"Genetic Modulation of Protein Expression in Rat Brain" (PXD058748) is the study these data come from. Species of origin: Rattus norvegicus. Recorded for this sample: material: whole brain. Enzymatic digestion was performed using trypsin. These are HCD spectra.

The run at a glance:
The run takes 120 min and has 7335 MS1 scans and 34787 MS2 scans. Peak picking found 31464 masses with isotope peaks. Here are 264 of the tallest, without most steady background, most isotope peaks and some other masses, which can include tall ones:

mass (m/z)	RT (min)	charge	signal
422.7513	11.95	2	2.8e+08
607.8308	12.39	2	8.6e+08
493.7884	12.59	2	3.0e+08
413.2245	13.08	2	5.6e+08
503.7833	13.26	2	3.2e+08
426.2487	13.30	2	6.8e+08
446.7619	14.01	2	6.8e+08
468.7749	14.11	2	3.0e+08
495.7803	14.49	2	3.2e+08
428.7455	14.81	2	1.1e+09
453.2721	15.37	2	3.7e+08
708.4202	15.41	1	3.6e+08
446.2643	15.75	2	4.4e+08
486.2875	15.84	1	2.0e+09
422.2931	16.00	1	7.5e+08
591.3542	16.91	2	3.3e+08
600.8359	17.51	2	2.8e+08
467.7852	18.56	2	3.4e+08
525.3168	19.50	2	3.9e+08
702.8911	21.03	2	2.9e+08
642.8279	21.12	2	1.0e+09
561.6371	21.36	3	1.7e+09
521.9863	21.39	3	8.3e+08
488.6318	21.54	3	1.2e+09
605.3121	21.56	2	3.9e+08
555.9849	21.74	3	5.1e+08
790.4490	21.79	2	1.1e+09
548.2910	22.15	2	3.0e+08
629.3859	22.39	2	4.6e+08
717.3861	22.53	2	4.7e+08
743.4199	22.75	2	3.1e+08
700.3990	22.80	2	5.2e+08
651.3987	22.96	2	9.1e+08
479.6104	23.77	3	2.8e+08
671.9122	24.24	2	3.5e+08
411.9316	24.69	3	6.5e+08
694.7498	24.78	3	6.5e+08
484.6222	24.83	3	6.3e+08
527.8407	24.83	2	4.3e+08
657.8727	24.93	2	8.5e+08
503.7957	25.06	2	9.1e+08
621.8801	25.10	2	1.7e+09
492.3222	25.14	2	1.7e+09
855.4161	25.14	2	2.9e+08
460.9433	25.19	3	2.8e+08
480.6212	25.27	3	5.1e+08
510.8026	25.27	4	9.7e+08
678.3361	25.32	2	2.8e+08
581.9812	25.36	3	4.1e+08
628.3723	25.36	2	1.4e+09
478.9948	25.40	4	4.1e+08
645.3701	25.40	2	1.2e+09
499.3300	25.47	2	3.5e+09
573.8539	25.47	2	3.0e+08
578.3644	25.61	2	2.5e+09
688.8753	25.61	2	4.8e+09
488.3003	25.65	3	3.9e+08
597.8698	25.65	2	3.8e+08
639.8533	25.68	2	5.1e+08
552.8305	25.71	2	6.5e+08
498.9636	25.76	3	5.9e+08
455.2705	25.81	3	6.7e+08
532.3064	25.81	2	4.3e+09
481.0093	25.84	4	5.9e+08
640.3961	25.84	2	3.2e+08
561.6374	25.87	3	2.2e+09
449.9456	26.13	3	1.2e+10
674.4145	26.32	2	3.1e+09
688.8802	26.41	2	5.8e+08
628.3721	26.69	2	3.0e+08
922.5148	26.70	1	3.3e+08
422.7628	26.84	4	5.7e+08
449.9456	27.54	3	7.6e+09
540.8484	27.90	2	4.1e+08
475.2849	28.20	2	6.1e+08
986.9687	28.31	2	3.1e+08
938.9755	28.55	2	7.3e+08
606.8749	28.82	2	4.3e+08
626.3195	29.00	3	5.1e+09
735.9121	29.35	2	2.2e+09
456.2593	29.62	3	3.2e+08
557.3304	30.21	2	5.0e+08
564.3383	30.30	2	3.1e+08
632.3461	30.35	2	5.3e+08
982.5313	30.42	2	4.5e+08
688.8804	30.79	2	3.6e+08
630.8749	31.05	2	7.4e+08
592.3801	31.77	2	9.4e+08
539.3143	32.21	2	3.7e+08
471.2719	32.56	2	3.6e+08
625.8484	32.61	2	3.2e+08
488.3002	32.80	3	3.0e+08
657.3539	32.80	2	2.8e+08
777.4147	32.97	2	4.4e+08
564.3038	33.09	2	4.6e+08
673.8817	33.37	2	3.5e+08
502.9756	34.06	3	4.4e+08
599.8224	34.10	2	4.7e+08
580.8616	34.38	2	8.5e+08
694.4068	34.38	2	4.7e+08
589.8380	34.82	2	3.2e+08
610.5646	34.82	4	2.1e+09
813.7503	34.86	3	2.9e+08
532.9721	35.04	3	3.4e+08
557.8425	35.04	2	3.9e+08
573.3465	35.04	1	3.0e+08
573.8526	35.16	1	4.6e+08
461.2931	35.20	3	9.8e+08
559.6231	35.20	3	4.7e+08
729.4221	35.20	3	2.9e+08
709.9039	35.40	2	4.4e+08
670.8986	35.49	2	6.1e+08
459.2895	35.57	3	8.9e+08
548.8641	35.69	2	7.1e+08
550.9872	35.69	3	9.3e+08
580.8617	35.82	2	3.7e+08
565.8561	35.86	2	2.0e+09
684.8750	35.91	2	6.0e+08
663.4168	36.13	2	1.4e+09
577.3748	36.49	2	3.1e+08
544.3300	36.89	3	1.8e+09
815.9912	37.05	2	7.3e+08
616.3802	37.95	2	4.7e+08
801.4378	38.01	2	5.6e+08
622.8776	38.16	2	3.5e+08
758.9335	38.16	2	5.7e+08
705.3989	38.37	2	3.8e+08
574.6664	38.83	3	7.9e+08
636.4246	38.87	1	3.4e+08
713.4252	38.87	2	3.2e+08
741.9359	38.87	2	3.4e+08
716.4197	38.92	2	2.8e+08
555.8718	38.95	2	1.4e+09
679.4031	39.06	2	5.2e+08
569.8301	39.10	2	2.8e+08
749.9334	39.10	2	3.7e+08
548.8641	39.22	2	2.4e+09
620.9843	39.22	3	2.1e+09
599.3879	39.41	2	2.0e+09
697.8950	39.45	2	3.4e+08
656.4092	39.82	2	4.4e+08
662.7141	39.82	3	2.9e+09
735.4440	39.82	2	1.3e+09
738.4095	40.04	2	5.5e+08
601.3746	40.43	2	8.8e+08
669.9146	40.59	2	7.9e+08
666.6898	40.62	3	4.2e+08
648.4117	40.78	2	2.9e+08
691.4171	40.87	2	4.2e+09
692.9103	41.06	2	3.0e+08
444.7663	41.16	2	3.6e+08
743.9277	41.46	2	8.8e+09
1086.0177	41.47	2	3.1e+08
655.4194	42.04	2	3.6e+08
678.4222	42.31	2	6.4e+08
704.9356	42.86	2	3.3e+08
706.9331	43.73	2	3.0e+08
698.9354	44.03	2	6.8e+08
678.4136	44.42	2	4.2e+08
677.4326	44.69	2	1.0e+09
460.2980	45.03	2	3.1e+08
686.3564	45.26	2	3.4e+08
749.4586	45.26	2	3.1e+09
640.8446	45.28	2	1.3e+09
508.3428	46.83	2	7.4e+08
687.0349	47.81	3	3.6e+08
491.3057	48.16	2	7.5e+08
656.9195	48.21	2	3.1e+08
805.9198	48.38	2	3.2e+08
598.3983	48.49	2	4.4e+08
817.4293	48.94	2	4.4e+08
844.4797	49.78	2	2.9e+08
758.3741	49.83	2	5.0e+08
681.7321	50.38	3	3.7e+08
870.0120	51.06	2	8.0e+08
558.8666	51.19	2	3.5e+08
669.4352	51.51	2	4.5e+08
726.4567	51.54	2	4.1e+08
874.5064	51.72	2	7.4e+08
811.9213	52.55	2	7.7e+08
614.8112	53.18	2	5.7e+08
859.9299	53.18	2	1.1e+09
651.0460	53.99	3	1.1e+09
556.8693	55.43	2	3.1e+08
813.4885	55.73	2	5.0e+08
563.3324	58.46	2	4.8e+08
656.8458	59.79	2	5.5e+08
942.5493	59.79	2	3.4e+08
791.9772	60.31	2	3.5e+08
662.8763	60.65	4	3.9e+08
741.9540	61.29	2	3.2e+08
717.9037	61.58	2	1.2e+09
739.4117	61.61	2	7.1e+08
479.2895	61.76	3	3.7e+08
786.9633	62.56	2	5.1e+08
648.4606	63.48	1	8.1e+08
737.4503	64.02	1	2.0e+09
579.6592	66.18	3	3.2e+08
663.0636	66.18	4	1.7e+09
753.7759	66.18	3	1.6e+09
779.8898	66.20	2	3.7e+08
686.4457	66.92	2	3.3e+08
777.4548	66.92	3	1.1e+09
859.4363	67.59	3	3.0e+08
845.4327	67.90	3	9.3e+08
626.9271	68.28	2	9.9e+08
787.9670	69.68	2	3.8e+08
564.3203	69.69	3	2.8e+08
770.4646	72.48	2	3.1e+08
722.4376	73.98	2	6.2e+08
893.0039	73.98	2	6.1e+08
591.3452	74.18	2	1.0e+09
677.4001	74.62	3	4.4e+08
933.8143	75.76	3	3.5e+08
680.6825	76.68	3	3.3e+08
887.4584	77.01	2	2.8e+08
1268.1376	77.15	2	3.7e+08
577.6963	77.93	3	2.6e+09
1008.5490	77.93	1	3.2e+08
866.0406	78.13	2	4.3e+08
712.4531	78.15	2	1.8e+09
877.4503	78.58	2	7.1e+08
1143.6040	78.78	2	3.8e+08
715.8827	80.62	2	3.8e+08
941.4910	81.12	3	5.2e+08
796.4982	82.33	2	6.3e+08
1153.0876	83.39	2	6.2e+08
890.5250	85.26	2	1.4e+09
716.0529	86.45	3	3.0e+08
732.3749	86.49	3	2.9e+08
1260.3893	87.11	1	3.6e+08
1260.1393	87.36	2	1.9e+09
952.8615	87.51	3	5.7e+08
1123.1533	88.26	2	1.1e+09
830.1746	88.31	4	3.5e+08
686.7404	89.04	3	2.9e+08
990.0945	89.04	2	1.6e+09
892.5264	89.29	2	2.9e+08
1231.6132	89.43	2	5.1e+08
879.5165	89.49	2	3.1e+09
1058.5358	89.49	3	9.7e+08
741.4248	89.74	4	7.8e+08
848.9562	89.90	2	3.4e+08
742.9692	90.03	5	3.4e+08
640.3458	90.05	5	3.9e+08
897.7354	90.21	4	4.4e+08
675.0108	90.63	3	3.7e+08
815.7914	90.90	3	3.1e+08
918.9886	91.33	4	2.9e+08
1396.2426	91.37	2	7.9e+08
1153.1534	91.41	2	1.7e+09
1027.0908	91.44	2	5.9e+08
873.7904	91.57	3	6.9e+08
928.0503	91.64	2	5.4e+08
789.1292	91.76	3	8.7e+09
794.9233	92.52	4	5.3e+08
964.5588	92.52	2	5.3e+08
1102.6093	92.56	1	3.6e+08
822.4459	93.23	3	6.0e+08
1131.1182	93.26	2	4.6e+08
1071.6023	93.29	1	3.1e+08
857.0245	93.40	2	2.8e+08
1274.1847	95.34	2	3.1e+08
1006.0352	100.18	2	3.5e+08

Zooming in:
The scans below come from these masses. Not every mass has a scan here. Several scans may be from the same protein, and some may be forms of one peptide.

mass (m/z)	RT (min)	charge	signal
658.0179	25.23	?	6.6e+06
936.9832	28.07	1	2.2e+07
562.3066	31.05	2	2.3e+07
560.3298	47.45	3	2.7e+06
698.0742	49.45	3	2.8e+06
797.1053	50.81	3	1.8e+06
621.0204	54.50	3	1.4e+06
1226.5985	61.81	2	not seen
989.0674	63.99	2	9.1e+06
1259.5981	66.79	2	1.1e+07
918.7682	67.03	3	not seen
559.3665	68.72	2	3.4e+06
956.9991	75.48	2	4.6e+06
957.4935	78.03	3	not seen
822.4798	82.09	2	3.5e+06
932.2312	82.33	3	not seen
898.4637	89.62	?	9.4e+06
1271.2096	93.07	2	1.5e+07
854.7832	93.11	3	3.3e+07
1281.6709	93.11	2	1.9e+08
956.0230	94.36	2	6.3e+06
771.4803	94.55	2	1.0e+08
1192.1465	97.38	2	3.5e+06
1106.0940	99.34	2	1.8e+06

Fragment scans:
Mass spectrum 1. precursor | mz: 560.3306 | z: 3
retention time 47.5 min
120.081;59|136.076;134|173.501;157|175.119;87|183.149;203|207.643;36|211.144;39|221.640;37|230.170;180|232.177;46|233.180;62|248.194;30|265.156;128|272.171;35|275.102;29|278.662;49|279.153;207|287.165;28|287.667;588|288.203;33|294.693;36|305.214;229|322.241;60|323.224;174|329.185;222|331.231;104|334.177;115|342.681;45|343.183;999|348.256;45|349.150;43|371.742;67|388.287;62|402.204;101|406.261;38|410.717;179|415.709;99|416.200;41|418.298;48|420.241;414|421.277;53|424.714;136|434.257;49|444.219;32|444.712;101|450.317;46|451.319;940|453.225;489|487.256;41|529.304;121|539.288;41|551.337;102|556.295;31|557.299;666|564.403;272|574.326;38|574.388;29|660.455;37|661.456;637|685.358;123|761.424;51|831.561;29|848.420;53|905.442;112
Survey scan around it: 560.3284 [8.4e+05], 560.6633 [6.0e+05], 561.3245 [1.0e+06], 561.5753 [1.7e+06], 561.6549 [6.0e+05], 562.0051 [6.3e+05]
Candidate peptides:
1. (tmtpro)-DHQYGLPIK(tmtpro) | 0.99
Explained peaks: immonium Y = 136.076, internal LP-28 = 183.149, internal LP = 211.144, b2^2 = 279.153, intact tag = 305.214, y3^2 = 331.231, b3-18^2 = 334.177, b3^2 = 343.183, internal QYG = 349.150, b4-18^2 = 415.709, b4-17^2 = 416.200, b1 = 420.241, b4^2 = 424.714, b5-18^2 = 444.219, b5-17^2 = 444.712, y1 = 451.319, b5^2 = 453.225, a2 = 529.304, b2-18 = 539.288, b2 = 557.299, y2 = 564.403, y3 = 661.456, b3 = 685.358, y5 = 831.561, b4 = 848.420, b5 = 905.442

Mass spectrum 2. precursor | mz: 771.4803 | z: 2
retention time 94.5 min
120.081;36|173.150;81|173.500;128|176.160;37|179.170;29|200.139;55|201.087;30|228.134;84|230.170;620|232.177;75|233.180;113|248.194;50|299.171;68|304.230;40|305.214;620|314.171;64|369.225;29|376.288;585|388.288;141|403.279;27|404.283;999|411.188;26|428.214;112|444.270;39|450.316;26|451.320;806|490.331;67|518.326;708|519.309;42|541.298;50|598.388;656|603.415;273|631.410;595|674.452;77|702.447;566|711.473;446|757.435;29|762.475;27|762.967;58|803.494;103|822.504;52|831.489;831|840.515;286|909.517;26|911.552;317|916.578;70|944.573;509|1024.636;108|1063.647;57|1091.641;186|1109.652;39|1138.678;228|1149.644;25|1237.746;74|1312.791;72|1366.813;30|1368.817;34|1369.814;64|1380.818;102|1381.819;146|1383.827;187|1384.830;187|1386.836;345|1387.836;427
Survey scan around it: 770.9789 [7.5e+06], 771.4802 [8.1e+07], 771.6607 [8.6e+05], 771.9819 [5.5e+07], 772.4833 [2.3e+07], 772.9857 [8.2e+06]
Candidate peptides:
1. (tmtpro)-VNLAELFK(tmtpro) | 0.99
Explained peaks: immonium F = 120.081, internal NL-28 = 200.139, internal AE = 201.087, internal NL = 228.134, internal NLA = 299.171, intact tag = 305.214, internal LAE = 314.171, a1 = 376.288, b1 = 404.283, internal NLAE = 428.214, y1 = 451.320, a2 = 490.331, b2 = 518.326, y2 = 598.388, a3 = 603.415, b3 = 631.410, a4 = 674.452, b4 = 702.447, y3 = 711.473, prec-18^2 = 762.475, prec-17^2 = 762.967, a5 = 803.494, y4-18 = 822.504, b5 = 831.489, y4 = 840.515, y5 = 911.552, a6 = 916.578, b6 = 944.573, y6 = 1024.636, a7 = 1063.647, b7 = 1091.641, y7 = 1138.678

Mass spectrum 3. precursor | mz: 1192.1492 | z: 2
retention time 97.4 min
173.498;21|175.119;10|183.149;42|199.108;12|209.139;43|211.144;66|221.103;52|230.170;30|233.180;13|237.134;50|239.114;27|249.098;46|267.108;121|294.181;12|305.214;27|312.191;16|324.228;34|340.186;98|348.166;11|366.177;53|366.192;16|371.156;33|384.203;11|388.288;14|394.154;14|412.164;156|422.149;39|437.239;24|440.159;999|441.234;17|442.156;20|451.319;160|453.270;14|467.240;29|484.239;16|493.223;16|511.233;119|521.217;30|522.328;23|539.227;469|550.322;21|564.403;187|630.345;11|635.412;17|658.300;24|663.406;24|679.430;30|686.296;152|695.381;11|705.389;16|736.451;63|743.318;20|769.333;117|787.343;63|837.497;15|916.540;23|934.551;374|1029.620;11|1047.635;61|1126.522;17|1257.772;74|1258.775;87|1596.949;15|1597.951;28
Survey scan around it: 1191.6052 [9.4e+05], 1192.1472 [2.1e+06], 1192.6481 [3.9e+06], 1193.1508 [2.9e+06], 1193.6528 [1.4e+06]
Candidate peptides:
1. (ac)-MEHVFTPLEPLLPTGDLK(tmtpro) | 0.99
Explained peaks: internal PL-28 = 183.149, internal TP = 199.108, internal HV-28 = 209.139, internal PL = 211.144, internal HV = 237.134, internal EH-28 = 239.114, internal EH-18 = 249.098, internal EH = 267.108, internal TPL-18 = 294.181, intact tag = 305.214, internal TPL = 312.191, internal PLL = 324.228, internal PLE = 340.186, internal EHV-18 = 348.166, internal EHV = 366.177, internal PTGD = 371.156, internal HVF = 384.203, a3 = 412.164, b3-18 = 422.149, internal PLEP = 437.239, b3 = 440.159, internal TPLE = 441.234, y1 = 451.319, internal LEPL = 453.270, internal PTGDL = 484.239, a4 = 511.233, b4-18 = 521.217, internal PLLPT = 522.328, b4 = 539.227, internal PLEPL = 550.322, y2 = 564.403, a5 = 658.300, internal PLEPLL = 663.406, y3 = 679.430, b5 = 686.296, y4 = 736.451, b6-18 = 769.333, b6 = 787.343, y5 = 837.497, y6-18 = 916.540, y6 = 934.551, y7-18 = 1029.620, y7 = 1047.635, b9 = 1126.522, y9 = 1257.772, y9 M+1 = 1258.775, y12 = 1596.949, y12 M+1 = 1597.951

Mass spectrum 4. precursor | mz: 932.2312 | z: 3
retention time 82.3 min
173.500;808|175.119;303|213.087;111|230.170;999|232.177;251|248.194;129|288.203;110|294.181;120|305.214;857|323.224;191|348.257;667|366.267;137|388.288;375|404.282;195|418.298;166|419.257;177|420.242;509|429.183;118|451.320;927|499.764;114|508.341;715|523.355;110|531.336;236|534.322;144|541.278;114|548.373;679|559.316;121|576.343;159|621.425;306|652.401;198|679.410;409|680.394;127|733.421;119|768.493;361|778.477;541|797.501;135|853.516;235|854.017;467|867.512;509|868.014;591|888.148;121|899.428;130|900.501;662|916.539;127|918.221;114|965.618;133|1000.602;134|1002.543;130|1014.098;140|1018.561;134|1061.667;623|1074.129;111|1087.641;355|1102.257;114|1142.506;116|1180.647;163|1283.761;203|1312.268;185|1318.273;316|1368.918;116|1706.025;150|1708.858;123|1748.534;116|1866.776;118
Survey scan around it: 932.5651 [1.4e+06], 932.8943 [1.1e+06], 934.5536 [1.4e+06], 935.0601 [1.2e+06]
Candidate peptides:
1. (tmtpro)-DRPFPTPVSK(tmtpro)PPVFLGK(tmtpro) | 0.99
Explained peaks: internal PPV = 294.181, intact tag = 305.214, b1 = 420.242, y1 = 451.320, y2 = 508.341, y7^2 = 531.336, b2-17 = 559.316, b2 = 576.343, y3 = 621.425, y4 = 768.493, b10^2 = 867.512, b10^2 M+1 = 868.014, b13^2 = 1014.098, b6 = 1018.561, y7 = 1061.667, b14^2 = 1087.641

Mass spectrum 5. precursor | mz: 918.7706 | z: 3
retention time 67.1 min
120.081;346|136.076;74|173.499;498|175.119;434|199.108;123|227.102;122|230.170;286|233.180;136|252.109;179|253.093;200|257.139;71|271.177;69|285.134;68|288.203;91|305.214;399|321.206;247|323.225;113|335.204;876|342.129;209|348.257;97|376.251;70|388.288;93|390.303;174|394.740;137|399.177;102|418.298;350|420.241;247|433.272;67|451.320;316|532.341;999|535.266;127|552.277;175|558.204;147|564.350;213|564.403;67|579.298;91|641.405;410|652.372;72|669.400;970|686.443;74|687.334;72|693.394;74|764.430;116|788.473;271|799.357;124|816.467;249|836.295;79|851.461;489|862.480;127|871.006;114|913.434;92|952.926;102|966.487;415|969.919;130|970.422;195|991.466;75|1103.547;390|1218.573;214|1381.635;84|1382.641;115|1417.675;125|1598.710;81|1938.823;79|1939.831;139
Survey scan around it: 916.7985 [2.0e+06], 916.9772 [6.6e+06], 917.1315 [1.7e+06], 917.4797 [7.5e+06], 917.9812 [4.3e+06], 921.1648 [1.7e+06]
Candidate peptides:
1. (tmtpro)-INHFPEDTDYDHDSAEYLLR | 0.99
Explained peaks: immonium F = 120.081, immonium Y = 136.076, y1 = 175.119, internal PE-28 = 199.108, internal PE = 227.102, internal NH = 252.109, internal DH = 253.093, internal HF-28 = 257.139, y2-17 = 271.177, internal HF = 285.134, y2 = 288.203, intact tag = 305.214, b3^2 = 335.204, internal PED = 342.129, a1 = 390.303, internal NHF = 399.177, b1 = 418.298, b2 = 532.341, y9^2 = 552.277, internal PEDTD = 558.204, y4 = 564.350, b7^2 = 579.298, a3 = 641.405, b3-17 = 652.372, b3 = 669.400, b9^2 = 687.334, y5 = 693.394, y6 = 764.430, a4 = 788.473, y13^2 = 799.357, b4 = 816.467, y7 = 851.461, y8 = 966.487, y16^2 = 969.919, y16^2 M+1 = 970.422, y9 = 1103.547, y10 = 1218.573, y11 = 1381.635, y11 M+1 = 1382.641, y16 = 1938.823, y16 M+1 = 1939.831

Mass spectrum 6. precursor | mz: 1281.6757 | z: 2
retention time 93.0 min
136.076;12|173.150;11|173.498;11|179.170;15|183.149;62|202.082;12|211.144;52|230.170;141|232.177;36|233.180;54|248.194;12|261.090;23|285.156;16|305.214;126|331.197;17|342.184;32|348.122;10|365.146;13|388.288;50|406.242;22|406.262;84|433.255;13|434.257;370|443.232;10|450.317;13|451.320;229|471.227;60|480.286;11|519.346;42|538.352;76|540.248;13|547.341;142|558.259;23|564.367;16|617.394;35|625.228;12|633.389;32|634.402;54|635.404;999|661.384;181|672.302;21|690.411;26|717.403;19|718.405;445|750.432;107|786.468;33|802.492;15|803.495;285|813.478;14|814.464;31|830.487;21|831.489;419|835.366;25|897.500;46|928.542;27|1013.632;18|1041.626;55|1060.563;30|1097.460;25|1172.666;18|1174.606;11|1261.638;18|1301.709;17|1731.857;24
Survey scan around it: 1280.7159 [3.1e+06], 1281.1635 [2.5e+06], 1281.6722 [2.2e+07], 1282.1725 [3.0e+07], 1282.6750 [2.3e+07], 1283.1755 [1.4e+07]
Candidate peptides:
1. (tmtpro)-ELNGLPIMESNYFDPSK(tmtpro) | 0.99
Explained peaks: immonium Y = 136.076, internal LP-28 = 183.149, internal SN = 202.082, internal LP = 211.144, internal ME = 261.090, internal LNG = 285.156, intact tag = 305.214, internal PIM = 342.184, internal MES = 348.122, internal SNY = 365.146, a1 = 406.262, b1 = 434.257, y1 = 451.320, internal PIME = 471.227, a2 = 519.346, y2 = 538.352, b2 = 547.341, internal PIMES = 558.259, y3-18 = 617.394, a3 = 633.389, y3 = 635.404, b3 = 661.384, internal PIMESN = 672.302, a4 = 690.411, b4 = 718.405, y4 = 750.432, a5 = 803.495, b5-18 = 813.478, b5-17 = 814.464, b5 = 831.489, y5 = 897.500, b6 = 928.542, a7 = 1013.632, b7 = 1041.626, y6 = 1060.563, b8 = 1172.666, y7 = 1174.606, y8 = 1261.638, b9 = 1301.709, y12 = 1731.857

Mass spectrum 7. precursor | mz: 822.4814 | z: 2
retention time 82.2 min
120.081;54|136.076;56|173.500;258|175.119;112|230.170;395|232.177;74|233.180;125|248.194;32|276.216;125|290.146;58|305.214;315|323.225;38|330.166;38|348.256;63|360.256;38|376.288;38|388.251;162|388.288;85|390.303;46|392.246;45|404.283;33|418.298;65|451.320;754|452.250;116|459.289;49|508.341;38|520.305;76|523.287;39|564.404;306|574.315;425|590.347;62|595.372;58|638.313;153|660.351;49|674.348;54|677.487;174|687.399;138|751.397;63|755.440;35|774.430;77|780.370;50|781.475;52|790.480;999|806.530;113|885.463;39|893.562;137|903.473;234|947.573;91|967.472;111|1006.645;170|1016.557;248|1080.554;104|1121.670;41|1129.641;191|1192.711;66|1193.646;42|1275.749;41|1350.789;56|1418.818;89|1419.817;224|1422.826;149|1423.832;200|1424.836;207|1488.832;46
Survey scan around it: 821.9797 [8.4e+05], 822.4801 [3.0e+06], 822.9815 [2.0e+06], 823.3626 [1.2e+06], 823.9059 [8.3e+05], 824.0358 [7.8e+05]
Candidate peptides:
1. (tmtpro)-M(ox)ADLSELLK(tmtpro) | 0.99
Explained peaks: intact tag = 305.214, internal LSE = 330.166, y1 = 451.320, b1 = 452.250, b2-64 = 459.289, b2 = 523.287, y2 = 564.404, b3-64 = 574.315, b3 = 638.313, y3 = 677.487, b4-64 = 687.399, b4 = 751.397, b5-64 = 774.430, prec-64^2 = 790.480, y4 = 806.530, y5 = 893.562, b6-64 = 903.473, b6 = 967.472, y6 = 1006.645, b7-64 = 1016.557, b7 = 1080.554, y7 = 1121.670, b8-64 = 1129.641, y8 = 1192.711, b8 = 1193.646

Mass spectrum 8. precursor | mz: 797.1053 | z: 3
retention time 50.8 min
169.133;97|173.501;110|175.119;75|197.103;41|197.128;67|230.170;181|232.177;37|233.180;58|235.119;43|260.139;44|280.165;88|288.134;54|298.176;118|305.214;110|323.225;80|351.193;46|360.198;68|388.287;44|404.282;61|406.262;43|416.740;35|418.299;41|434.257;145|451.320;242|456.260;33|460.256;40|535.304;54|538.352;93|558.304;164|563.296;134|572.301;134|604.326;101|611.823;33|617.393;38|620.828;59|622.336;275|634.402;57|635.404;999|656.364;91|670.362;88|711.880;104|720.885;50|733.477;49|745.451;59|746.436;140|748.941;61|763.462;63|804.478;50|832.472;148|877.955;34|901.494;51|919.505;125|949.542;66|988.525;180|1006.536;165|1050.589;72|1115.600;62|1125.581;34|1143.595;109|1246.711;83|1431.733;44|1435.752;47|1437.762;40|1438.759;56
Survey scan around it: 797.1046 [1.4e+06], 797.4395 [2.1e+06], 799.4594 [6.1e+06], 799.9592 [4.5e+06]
Candidate peptides:
1. (tmtpro)-ETSPISSHPVTWQPSK(tmtpro) | 0.99
Explained peaks: internal PV-28 = 169.133, internal PV = 197.128, internal HP = 235.119, internal TW-28 = 260.139, internal SPI-18 = 280.165, internal TW = 288.134, internal SPI = 298.176, intact tag = 305.214, a1 = 406.262, b1 = 434.257, y1 = 451.320, b2 = 535.304, y2 = 538.352, b8-18^2 = 563.296, b8^2 = 572.301, b3-18 = 604.326, b9-18^2 = 611.823, y3-18 = 617.393, b9^2 = 620.828, b3 = 622.336, y3 = 635.404, b10^2 = 670.362, b11-18^2 = 711.880, b11^2 = 720.885, y4-18 = 745.451, y4-17 = 746.436, y4 = 763.462, a5 = 804.478, b5 = 832.472, b13^2 = 877.955, b6-18 = 901.494, b6 = 919.505, y5 = 949.542, b7-18 = 988.525, b7 = 1006.536, y6 = 1050.589, a8 = 1115.600, b8-18 = 1125.581, b8 = 1143.595, y8 = 1246.711

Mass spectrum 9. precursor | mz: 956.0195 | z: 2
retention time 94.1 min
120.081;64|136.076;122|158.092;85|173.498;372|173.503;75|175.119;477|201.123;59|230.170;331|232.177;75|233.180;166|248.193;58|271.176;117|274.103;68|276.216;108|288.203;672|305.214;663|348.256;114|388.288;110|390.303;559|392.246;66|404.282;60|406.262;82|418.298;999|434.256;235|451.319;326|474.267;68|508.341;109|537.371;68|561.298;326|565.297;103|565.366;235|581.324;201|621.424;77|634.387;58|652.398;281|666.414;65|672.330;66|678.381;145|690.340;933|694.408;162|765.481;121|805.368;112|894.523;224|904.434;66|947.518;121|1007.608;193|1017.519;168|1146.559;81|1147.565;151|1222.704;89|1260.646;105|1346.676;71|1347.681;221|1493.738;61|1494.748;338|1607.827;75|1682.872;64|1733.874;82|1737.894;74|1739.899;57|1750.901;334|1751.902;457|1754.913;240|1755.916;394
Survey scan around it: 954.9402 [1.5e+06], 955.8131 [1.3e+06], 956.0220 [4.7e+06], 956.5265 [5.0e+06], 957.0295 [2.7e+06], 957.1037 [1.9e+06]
Candidate peptides:
1. (tmtpro)-LFSIELVDESGEIR | 0.99
Explained peaks: immonium F = 120.081, y1-17 = 158.092, y1 = 175.119, internal SI = 201.123, y2-17 = 271.176, internal ESG = 274.103, y2 = 288.203, intact tag = 305.214, a1 = 390.303, b1 = 418.298, y4 = 474.267, a2 = 537.371, y5 = 561.298, b2 = 565.366, b3-18 = 634.387, b3 = 652.398, y6-18 = 672.330, y6 = 690.340, b4 = 765.481, y7 = 805.368, b5 = 894.523, y8 = 904.434, b6 = 1007.608, y9 = 1017.519, y10 = 1146.559, y12 = 1346.676, y13 = 1493.738

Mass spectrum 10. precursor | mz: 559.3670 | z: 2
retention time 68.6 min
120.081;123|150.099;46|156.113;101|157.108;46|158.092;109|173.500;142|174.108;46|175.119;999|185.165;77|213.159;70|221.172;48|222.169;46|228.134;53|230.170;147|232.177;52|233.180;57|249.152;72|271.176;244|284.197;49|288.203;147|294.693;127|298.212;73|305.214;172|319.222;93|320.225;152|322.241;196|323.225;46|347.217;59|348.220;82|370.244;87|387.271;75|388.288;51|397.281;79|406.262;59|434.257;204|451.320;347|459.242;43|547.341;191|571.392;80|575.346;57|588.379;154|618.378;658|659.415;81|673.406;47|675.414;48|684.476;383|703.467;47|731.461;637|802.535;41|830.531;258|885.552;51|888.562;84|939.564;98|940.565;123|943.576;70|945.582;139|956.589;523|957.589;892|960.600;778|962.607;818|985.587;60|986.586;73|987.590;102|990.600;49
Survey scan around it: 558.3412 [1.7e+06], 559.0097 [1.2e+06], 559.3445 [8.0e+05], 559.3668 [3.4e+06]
Candidate peptides:
1. (tmtpro)-ELALVIR | 0.98
Explained peaks: y1-18 = 157.108, y1-17 = 158.092, y1 = 175.119, y2-17 = 271.176, internal ALV = 284.197, y2 = 288.203, internal LAL = 298.212, intact tag = 305.214, y3-17 = 370.244, y3 = 387.271, internal LALV = 397.281, a1 = 406.262, b1 = 434.257, b2 = 547.341, y5 = 571.392, b3 = 618.378, y6 = 684.476, a4 = 703.467, b4 = 731.461, a5 = 802.535, b5 = 830.531

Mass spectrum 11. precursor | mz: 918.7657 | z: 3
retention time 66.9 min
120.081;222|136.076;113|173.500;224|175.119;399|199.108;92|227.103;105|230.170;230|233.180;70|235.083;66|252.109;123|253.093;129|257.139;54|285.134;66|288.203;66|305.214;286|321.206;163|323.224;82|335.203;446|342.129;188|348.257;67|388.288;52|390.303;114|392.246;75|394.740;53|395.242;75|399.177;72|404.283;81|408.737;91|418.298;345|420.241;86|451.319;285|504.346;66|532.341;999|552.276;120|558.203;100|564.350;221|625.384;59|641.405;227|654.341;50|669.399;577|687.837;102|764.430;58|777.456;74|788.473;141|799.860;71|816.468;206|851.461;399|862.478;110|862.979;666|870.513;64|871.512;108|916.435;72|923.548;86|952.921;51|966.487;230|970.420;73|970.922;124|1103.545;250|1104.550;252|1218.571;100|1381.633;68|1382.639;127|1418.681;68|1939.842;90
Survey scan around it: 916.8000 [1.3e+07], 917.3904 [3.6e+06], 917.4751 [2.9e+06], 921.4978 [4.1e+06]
Same precursor as scan 5 and at about the same time. Shared peaks include that scan's y4, y6, y7, y8, y9, y9^2, y10 and y11.
Candidate peptides:
1. (tmtpro)-INHFPEDTDYDHDSAEYLLR | 0.99
Explained peaks: immonium F = 120.081, immonium Y = 136.076, y1 = 175.119, internal PE-28 = 199.108, internal PE = 227.103, internal NH = 252.109, internal DH = 253.093, internal HF-28 = 257.139, internal HF = 285.134, y2 = 288.203, intact tag = 305.214, b3^2 = 335.203, internal PED = 342.129, a1 = 390.303, internal NHF = 399.177, b4^2 = 408.737, b1 = 418.298, a2 = 504.346, b2 = 532.341, y9^2 = 552.276, internal PEDTD = 558.203, y4 = 564.350, a3 = 641.405, b3 = 669.399, y6 = 764.430, a4 = 788.473, b4 = 816.468, y7 = 851.461, y8 = 966.487, y9 = 1103.545, y9 M+1 = 1104.550, y10 = 1218.571, y11 = 1381.633

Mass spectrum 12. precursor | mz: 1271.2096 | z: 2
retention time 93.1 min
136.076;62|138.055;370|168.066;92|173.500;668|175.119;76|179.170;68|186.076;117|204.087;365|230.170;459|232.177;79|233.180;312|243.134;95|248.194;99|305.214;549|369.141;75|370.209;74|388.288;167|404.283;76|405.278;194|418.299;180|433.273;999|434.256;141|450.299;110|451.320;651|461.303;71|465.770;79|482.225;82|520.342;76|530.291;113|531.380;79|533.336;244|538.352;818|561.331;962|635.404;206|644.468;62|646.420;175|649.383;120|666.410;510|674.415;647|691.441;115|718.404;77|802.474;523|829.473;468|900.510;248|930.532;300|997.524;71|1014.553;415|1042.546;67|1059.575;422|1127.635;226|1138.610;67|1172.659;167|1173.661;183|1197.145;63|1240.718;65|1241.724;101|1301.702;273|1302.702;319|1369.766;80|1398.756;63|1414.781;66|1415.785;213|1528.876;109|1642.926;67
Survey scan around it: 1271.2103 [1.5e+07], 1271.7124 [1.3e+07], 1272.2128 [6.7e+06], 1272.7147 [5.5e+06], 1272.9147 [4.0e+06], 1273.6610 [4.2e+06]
Candidate peptides:
1. (tmtpro)-QQLQQELELLNAYQSK(tmtpro) | 0.99
Explained peaks: immonium Y = 136.076, internal EL = 243.134, intact tag = 305.214, internal QLQ = 370.209, a1 = 405.278, b1 = 433.273, y1 = 451.320, y2-18 = 520.342, a2 = 533.336, y2 = 538.352, b2 = 561.331, a3 = 646.420, y3-17 = 649.383, y3 = 666.410, b3 = 674.415, b4 = 802.474, y4 = 829.473, y5 = 900.510, b5 = 930.532, y6-17 = 997.524, y6 = 1014.553, b6-17 = 1042.546, b6 = 1059.575, y7 = 1127.635, b7 = 1172.659, b7 M+1 = 1173.661, y8 = 1240.718, b8 = 1301.702, b8 M+1 = 1302.702, y9 = 1369.766, b9 = 1414.781

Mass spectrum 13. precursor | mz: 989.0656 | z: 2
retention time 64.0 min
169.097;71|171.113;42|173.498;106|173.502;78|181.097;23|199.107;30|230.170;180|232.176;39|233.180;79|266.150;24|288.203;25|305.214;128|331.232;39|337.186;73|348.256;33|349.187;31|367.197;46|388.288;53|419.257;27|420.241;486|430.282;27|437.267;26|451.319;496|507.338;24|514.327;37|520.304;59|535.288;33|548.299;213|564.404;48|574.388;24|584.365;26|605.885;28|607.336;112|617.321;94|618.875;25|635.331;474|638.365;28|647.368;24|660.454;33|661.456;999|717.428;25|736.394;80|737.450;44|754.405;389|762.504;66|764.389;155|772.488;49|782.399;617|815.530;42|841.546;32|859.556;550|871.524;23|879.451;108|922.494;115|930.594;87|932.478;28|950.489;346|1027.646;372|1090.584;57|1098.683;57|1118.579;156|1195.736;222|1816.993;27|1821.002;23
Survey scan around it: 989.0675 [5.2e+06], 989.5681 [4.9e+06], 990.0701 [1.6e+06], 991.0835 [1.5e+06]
Candidate peptides:
1. (tmtpro)-DQSFPAPAPTPLK(tmtpro) | 0.99
Explained peaks: internal PA = 169.097, internal PT-28 = 171.113, internal PT-18 = 181.097, internal PT = 199.107, internal PAP = 266.150, intact tag = 305.214, internal PAPA = 337.186, internal PAPT = 367.197, b1 = 420.241, y1 = 451.319, y7^2 = 514.327, a2 = 520.304, internal PAPAPT = 535.288, b2 = 548.299, y2 = 564.404, a3 = 607.336, b3-18 = 617.321, b3 = 635.331, y3 = 661.456, a4 = 754.405, y4 = 762.504, b4-18 = 764.389, b4 = 782.399, y5-18 = 841.546, y5 = 859.556, b5 = 879.451, a6 = 922.494, y6 = 930.594, b6-18 = 932.478, b6 = 950.489, y7 = 1027.646, a8 = 1090.584, y8 = 1098.683, b8 = 1118.579, y9 = 1195.736

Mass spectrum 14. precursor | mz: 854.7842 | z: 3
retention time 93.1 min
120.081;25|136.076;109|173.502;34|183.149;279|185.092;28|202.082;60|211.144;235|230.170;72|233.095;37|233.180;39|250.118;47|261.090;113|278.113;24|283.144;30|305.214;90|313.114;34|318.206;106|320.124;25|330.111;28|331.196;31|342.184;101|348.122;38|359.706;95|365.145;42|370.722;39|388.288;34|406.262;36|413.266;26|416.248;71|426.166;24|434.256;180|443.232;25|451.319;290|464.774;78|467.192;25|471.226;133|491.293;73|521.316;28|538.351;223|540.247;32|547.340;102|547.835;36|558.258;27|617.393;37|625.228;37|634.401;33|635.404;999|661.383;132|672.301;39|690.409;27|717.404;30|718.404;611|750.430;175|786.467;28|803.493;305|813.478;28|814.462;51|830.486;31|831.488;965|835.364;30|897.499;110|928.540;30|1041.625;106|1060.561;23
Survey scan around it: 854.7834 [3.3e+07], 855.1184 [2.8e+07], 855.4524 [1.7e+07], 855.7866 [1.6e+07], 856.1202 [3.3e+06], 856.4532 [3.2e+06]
The same neutral mass as scan 6, at another charge and at about the same time. Recurring here: scan 6's b6, b7, y1, y2, y3, y4, y5 and y6.
Candidate peptides:
1. (tmtpro)-ELNGLPIMESNYFDPSK(tmtpro) | 0.99
Explained peaks: immonium F = 120.081, immonium Y = 136.076, internal LP-28 = 183.149, internal PS = 185.092, internal SN = 202.082, internal LP = 211.144, internal ME-28 = 233.095, internal NY-28 = 250.118, internal ME = 261.090, internal NY = 278.113, intact tag = 305.214, y3^2 = 318.206, internal MES-18 = 330.111, internal PIM = 342.184, internal MES = 348.122, internal SNY = 365.145, a1 = 406.262, internal YFD = 426.166, b1 = 434.256, y1 = 451.319, internal PIME = 471.226, y2 = 538.351, b2 = 547.340, internal PIMES = 558.258, y3-18 = 617.393, y3 = 635.404, b3 = 661.383, internal PIMESN = 672.301, a4 = 690.409, b4 = 718.404, y4 = 750.430, a5 = 803.493, b5-18 = 813.478, b5-17 = 814.462, b5 = 831.488, y5 = 897.499, b6 = 928.540, b7 = 1041.625, y6 = 1060.561

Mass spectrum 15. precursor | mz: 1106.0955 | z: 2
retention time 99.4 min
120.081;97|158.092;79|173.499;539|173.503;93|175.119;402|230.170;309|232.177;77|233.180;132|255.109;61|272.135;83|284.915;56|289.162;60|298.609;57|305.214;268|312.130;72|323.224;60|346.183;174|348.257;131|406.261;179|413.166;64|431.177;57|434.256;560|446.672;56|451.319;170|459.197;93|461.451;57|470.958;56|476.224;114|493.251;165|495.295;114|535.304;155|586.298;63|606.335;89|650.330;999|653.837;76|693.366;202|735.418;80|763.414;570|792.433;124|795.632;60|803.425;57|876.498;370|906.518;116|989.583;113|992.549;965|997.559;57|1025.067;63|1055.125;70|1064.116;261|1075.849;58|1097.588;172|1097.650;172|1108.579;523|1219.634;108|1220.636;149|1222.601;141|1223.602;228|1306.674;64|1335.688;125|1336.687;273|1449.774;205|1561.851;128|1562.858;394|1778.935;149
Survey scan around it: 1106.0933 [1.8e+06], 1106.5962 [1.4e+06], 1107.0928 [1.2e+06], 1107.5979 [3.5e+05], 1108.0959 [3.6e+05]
Candidate peptides:
1. (tmtpro)-ETDLLLDDSLVSLFGNR | 0.99
Explained peaks: immonium F = 120.081, y1-17 = 158.092, y1 = 175.119, y2-17 = 272.135, y2 = 289.162, intact tag = 305.214, y3 = 346.183, a1 = 406.261, internal LDDS = 431.177, b1 = 434.256, y4-17 = 476.224, y4 = 493.251, b2 = 535.304, y5 = 606.335, b3 = 650.330, y6 = 693.366, a4 = 735.418, b4 = 763.414, y7 = 792.433, b5 = 876.498, b6 = 989.583, y9 = 992.549, prec-17^2 = 1097.588, b8 = 1219.634, b8 M+1 = 1220.636, y11 = 1222.601, b9 = 1306.674, y12 = 1335.688, y14 = 1561.851

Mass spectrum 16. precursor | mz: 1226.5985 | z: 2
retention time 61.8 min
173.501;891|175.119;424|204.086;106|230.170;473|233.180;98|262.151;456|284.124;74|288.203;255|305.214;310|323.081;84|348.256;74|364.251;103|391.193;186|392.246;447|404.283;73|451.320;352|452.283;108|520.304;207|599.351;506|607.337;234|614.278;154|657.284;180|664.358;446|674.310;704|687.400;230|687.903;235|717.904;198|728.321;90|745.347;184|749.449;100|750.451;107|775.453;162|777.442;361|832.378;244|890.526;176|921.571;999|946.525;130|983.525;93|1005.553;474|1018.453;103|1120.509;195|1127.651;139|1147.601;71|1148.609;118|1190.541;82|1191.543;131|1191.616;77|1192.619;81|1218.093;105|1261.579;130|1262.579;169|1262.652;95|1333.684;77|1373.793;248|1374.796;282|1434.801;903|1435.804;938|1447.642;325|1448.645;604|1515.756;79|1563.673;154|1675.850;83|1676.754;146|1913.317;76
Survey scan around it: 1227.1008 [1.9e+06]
Candidate peptides:
1. (tmtpro)-SQSGILDGEAATWSAPGEESR | 0.99
Explained peaks: y1 = 175.119, y2 = 262.151, internal PGE = 284.124, intact tag = 305.214, a1 = 364.251, y3 = 391.193, b1 = 392.246, b2 = 520.304, b3 = 607.337, y6-17 = 657.284, b4 = 664.358, y6 = 674.310, y7-17 = 728.321, y7 = 745.347, a5 = 749.449, b5 = 777.442, y8 = 832.378, b6 = 890.526, b7 = 1005.553, y9 = 1018.453, y11 = 1190.541, b9 = 1191.616, b9 M+1 = 1192.619, prec-17^2 = 1218.093, y12 = 1261.579, y12 M+1 = 1262.579, b10 = 1262.652, b11 = 1333.684, y14 = 1447.642

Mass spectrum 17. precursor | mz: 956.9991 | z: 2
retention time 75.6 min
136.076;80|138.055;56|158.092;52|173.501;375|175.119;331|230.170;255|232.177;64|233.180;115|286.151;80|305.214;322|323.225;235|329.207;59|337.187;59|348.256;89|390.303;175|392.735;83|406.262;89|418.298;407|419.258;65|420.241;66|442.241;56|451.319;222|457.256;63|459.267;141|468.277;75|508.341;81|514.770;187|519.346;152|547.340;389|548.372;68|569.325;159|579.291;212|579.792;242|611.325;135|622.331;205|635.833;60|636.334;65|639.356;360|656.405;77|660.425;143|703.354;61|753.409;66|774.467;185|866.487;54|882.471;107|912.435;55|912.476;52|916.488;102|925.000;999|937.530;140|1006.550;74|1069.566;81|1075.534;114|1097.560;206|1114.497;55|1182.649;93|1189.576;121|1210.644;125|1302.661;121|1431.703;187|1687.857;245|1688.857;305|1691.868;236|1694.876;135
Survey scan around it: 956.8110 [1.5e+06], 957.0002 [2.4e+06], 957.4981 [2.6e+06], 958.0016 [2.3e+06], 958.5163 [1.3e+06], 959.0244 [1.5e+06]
Candidate peptides:
1. (tmtpro)-LELNYC(cam)IPM(ox)GVQR | 0.99
Explained peaks: immonium Y = 136.076, y1-17 = 158.092, y1 = 175.119, y2-17 = 286.151, intact tag = 305.214, a1 = 390.303, b1 = 418.298, y4-17 = 442.241, y4 = 459.267, a2 = 519.346, b2 = 547.340, y6-64 = 639.356, b3 = 660.425, y6 = 703.354, b4 = 774.467, y8-64 = 912.476, prec-64^2 = 925.000, b5 = 937.530, a6 = 1069.566, y9-64 = 1075.534, b6 = 1097.560, a7 = 1182.649, y10-64 = 1189.576, b7 = 1210.644, y11-64 = 1302.661, y12-64 = 1431.703

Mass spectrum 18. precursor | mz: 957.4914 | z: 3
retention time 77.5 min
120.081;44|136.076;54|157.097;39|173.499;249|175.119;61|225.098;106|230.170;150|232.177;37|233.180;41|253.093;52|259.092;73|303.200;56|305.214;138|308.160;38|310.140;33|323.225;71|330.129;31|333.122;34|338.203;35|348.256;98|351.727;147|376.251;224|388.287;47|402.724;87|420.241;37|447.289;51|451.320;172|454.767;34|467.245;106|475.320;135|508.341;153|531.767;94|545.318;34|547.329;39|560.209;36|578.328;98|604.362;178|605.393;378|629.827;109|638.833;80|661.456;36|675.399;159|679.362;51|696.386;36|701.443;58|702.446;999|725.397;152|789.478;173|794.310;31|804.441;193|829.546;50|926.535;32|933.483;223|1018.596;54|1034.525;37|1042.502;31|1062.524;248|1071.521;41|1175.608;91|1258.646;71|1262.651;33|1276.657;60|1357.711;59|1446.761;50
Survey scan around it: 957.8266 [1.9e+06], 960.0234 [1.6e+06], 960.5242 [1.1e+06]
Candidate peptides:
1. (tmtpro)-AVEAEEELTVAYGYDHSPPGK(tmtpro) | 0.99
Explained peaks: immonium Y = 136.076, internal HS = 225.098, internal DH = 253.093, internal EE = 259.092, y3^2 = 303.200, intact tag = 305.214, internal EAE = 330.129, a1 = 348.256, y4^2 = 351.727, b1 = 376.251, y1 = 451.320, y6-18^2 = 454.767, b2 = 475.320, y2 = 508.341, b3 = 604.362, y3 = 605.393, b4 = 675.399, y4 = 702.446, y5 = 789.478, b5 = 804.441, y6 = 926.535, b6 = 933.483, a7 = 1034.525, b7 = 1062.524, b8 = 1175.608, b9-18 = 1258.646, b9 = 1276.657, b10-18 = 1357.711, b11 = 1446.761

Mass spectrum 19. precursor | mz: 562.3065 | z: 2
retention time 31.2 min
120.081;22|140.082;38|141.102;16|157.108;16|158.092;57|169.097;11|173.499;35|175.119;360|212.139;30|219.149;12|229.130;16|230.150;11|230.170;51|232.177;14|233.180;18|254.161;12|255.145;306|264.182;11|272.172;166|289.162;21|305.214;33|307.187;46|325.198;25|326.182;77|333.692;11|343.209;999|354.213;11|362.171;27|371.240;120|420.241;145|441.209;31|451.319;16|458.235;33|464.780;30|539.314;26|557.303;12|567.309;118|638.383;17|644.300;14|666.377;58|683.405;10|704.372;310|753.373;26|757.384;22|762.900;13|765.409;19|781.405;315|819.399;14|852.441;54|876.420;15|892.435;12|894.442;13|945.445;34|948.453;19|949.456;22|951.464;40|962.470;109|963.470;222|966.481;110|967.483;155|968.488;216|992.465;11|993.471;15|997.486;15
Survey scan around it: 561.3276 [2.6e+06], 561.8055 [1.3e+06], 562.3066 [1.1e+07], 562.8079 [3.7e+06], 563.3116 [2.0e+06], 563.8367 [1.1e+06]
Candidate peptides:
1. (tmtpro)-DFVDAPR | 0.99
Explained peaks: immonium F = 120.081, internal AP-28 = 141.102, y1-18 = 157.108, y1-17 = 158.092, internal AP = 169.097, y1 = 175.119, y2-18 = 254.161, y2-17 = 255.145, y2 = 272.172, intact tag = 305.214, y3-18 = 325.198, y3-17 = 326.182, y3 = 343.209, internal FVD = 362.171, b1 = 420.241, y4-17 = 441.209, y4 = 458.235, a2 = 539.314, y5 = 557.303, b2 = 567.309, a3 = 638.383, b3 = 666.377, y6 = 704.372, b4 = 781.405, b5 = 852.441

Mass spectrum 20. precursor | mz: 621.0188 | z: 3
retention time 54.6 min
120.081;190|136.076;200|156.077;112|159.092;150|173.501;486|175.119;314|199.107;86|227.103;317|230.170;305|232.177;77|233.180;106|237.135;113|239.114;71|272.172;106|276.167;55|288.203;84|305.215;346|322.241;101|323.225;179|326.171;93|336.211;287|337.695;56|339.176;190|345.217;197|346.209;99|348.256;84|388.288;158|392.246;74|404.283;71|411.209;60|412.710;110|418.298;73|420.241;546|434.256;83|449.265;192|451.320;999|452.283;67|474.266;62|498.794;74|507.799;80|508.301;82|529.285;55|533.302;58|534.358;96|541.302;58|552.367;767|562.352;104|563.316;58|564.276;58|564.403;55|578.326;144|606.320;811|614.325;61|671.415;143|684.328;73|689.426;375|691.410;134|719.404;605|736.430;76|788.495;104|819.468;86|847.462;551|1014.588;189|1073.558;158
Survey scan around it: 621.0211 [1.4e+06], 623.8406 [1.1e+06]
Candidate peptides:
1. (tmtpro)-DWLQPEVHTK(tmtpro) | 0.99
Explained peaks: immonium W = 159.092, internal PE-28 = 199.107, internal PE = 227.103, internal VH = 237.135, internal HT = 239.114, intact tag = 305.215, internal PEV = 326.171, y3-18^2 = 336.211, y3^2 = 345.217, a1 = 392.246, b1 = 420.241, y1 = 451.320, y6-18^2 = 498.794, y6^2 = 507.799, y6^2 M+1 = 508.301, y2-18 = 534.358, y2 = 552.367, y7-17^2 = 563.316, internal PEVHT = 564.276, a2 = 578.326, b2 = 606.320, y3-18 = 671.415, y3 = 689.426, a3 = 691.410, b3 = 719.404, y4 = 788.495, a4 = 819.468, b4 = 847.462, y6 = 1014.588, b6 = 1073.558

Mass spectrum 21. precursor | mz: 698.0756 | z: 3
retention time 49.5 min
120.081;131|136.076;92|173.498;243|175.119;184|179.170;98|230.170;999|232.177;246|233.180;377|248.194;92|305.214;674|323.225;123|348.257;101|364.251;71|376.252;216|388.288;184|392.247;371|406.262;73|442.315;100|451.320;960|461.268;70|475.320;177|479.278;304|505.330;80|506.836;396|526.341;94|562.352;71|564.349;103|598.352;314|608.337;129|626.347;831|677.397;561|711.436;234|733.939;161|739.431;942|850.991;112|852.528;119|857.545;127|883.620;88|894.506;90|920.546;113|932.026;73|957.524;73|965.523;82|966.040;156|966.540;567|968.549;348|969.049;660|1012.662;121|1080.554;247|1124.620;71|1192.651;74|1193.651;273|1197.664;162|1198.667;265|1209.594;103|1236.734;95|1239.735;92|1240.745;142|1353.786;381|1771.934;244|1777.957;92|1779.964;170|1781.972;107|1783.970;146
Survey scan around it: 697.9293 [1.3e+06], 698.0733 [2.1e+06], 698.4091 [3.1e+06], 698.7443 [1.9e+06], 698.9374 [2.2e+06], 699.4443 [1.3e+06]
Candidate peptides:
1. (tmtpro)-SSFLPEDEK(tmtpro)K(tmtpro) | 0.99
Explained peaks: immonium F = 120.081, intact tag = 305.214, a1 = 364.251, b1 = 392.247, y2^2 = 442.315, y1 = 451.320, b2-18 = 461.268, b2 = 479.278, y3^2 = 506.836, internal EK(tmtpro) = 562.352, y4^2 = 564.349, a3 = 598.352, b3-18 = 608.337, b3 = 626.347, y6^2 = 677.397, a4 = 711.436, y7^2 = 733.939, b4 = 739.431, y9^2 = 850.991, y2 = 883.620, b6 = 965.523, y3 = 1012.662, b7 = 1080.554, b8 = 1209.594, y6 = 1353.786

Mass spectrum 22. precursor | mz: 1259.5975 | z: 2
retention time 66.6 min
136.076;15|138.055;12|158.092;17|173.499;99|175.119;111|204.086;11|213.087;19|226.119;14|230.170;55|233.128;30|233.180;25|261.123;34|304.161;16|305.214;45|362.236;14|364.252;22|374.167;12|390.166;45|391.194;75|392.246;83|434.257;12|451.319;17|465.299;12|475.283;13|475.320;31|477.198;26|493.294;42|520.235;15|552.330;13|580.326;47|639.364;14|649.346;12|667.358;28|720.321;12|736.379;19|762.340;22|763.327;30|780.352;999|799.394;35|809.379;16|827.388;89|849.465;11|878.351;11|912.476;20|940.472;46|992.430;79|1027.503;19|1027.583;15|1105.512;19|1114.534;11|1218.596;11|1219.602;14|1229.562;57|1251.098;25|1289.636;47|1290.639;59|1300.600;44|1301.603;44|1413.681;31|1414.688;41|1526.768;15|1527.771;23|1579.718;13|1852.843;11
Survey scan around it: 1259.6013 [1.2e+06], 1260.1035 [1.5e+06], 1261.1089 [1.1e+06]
Candidate peptides:
1. (tmtpro)-STSSC(cam)ISSDALLPDPYESER | 0.99
Explained peaks: immonium Y = 136.076, y1-17 = 158.092, y1 = 175.119, internal PD = 213.087, internal PY-28 = 233.128, internal PY = 261.123, y2 = 304.161, intact tag = 305.214, a1 = 364.252, y3-17 = 374.167, internal PYE = 390.166, y3 = 391.194, b1 = 392.246, a2 = 465.299, b2-18 = 475.283, internal PYES = 477.198, b2 = 493.294, y4 = 520.235, a3 = 552.330, b3 = 580.326, a4 = 639.364, b4-18 = 649.346, b4 = 667.358, y6-18 = 762.340, y6-17 = 763.327, y6 = 780.352, a5 = 799.394, b5-18 = 809.379, b5 = 827.388, y7-17 = 878.351, a6 = 912.476, b6 = 940.472, y8 = 992.430, b7 = 1027.503, y9 = 1105.512, b8 = 1114.534, y10 = 1218.596, y10 M+1 = 1219.602, b9 = 1229.562, y11 = 1289.636, y11 M+1 = 1290.639, b10 = 1300.600, b10 M+1 = 1301.603, b11 = 1413.681, b11 M+1 = 1414.688, b12 = 1526.768, b12 M+1 = 1527.771

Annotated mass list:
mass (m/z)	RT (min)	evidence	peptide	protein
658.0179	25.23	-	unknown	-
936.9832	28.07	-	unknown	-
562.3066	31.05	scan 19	(tmtpro)-DFVDAPR	Sacm1l
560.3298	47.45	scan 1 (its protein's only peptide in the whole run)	(tmtpro)-DHQYGLPIK(tmtpro)	Nol10 (rests on one peptide)
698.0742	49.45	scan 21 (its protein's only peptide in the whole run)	(tmtpro)-SSFLPEDEK(tmtpro)K(tmtpro)	Ada (rests on one peptide)
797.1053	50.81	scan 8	(tmtpro)-ETSPISSHPVTWQPSK(tmtpro)	Rims1
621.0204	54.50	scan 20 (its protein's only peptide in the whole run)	(tmtpro)-DWLQPEVHTK(tmtpro)	Zfp444 (rests on one peptide)
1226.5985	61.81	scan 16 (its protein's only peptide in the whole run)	(tmtpro)-SQSGILDGEAATWSAPGEESR	Tsc2 (rests on one peptide)
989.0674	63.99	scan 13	(tmtpro)-DQSFPAPAPTPLK(tmtpro)	Map6
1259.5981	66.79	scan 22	(tmtpro)-STSSC(cam)ISSDALLPDPYESER	Setd7
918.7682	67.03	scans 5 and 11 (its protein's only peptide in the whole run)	(tmtpro)-INHFPEDTDYDHDSAEYLLR	Cacng8 (rests on one peptide)
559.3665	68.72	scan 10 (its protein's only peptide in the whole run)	(tmtpro)-ELALVIR	Ptpn3 (rests on one peptide)
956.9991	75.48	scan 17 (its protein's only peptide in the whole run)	(tmtpro)-LELNYC(cam)IPM(ox)GVQR	Samm50 (rests on one peptide)
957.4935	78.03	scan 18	(tmtpro)-AVEAEEELTVAYGYDHSPPGK(tmtpro)	Setd7
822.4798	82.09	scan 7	(tmtpro)-M(ox)ADLSELLK(tmtpro)	Hmox2
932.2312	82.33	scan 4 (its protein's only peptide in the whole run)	(tmtpro)-DRPFPTPVSK(tmtpro)PPVFLGK(tmtpro)	Dbt (rests on one peptide)
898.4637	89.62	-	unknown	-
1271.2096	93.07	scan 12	(tmtpro)-QQLQQELELLNAYQSK(tmtpro)	Taok2
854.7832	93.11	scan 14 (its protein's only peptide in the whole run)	(tmtpro)-ELNGLPIMESNYFDPSK(tmtpro)	Ndufb11 (rests on one peptide)
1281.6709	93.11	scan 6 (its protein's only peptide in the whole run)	(tmtpro)-ELNGLPIMESNYFDPSK(tmtpro)	Ndufb11 (rests on one peptide)
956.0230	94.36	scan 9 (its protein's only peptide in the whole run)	(tmtpro)-LFSIELVDESGEIR	Rpa1 (rests on one peptide)
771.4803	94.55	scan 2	(tmtpro)-VNLAELFK(tmtpro)	Prdx5
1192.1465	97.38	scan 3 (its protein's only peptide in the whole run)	(ac)-MEHVFTPLEPLLPTGDLK(tmtpro)	Tpk1 (rests on one peptide)
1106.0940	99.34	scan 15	(tmtpro)-ETDLLLDDSLVSLFGNR	Prdx5

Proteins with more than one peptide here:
- Scans 2 and 15: 2 peptides of Peroxiredoxin-5, mitochondrial (Prdx5, Q9R063). These scans cover residues 75-82 and 159-175 of its 213 residues.
- Scans 18 and 22: 2 peptides of Histone-lysine N-methyltransferase SETD7 (Setd7, A0A8I6A0F7). These scans cover residues 197-216 and 325-345 of its 367 residues.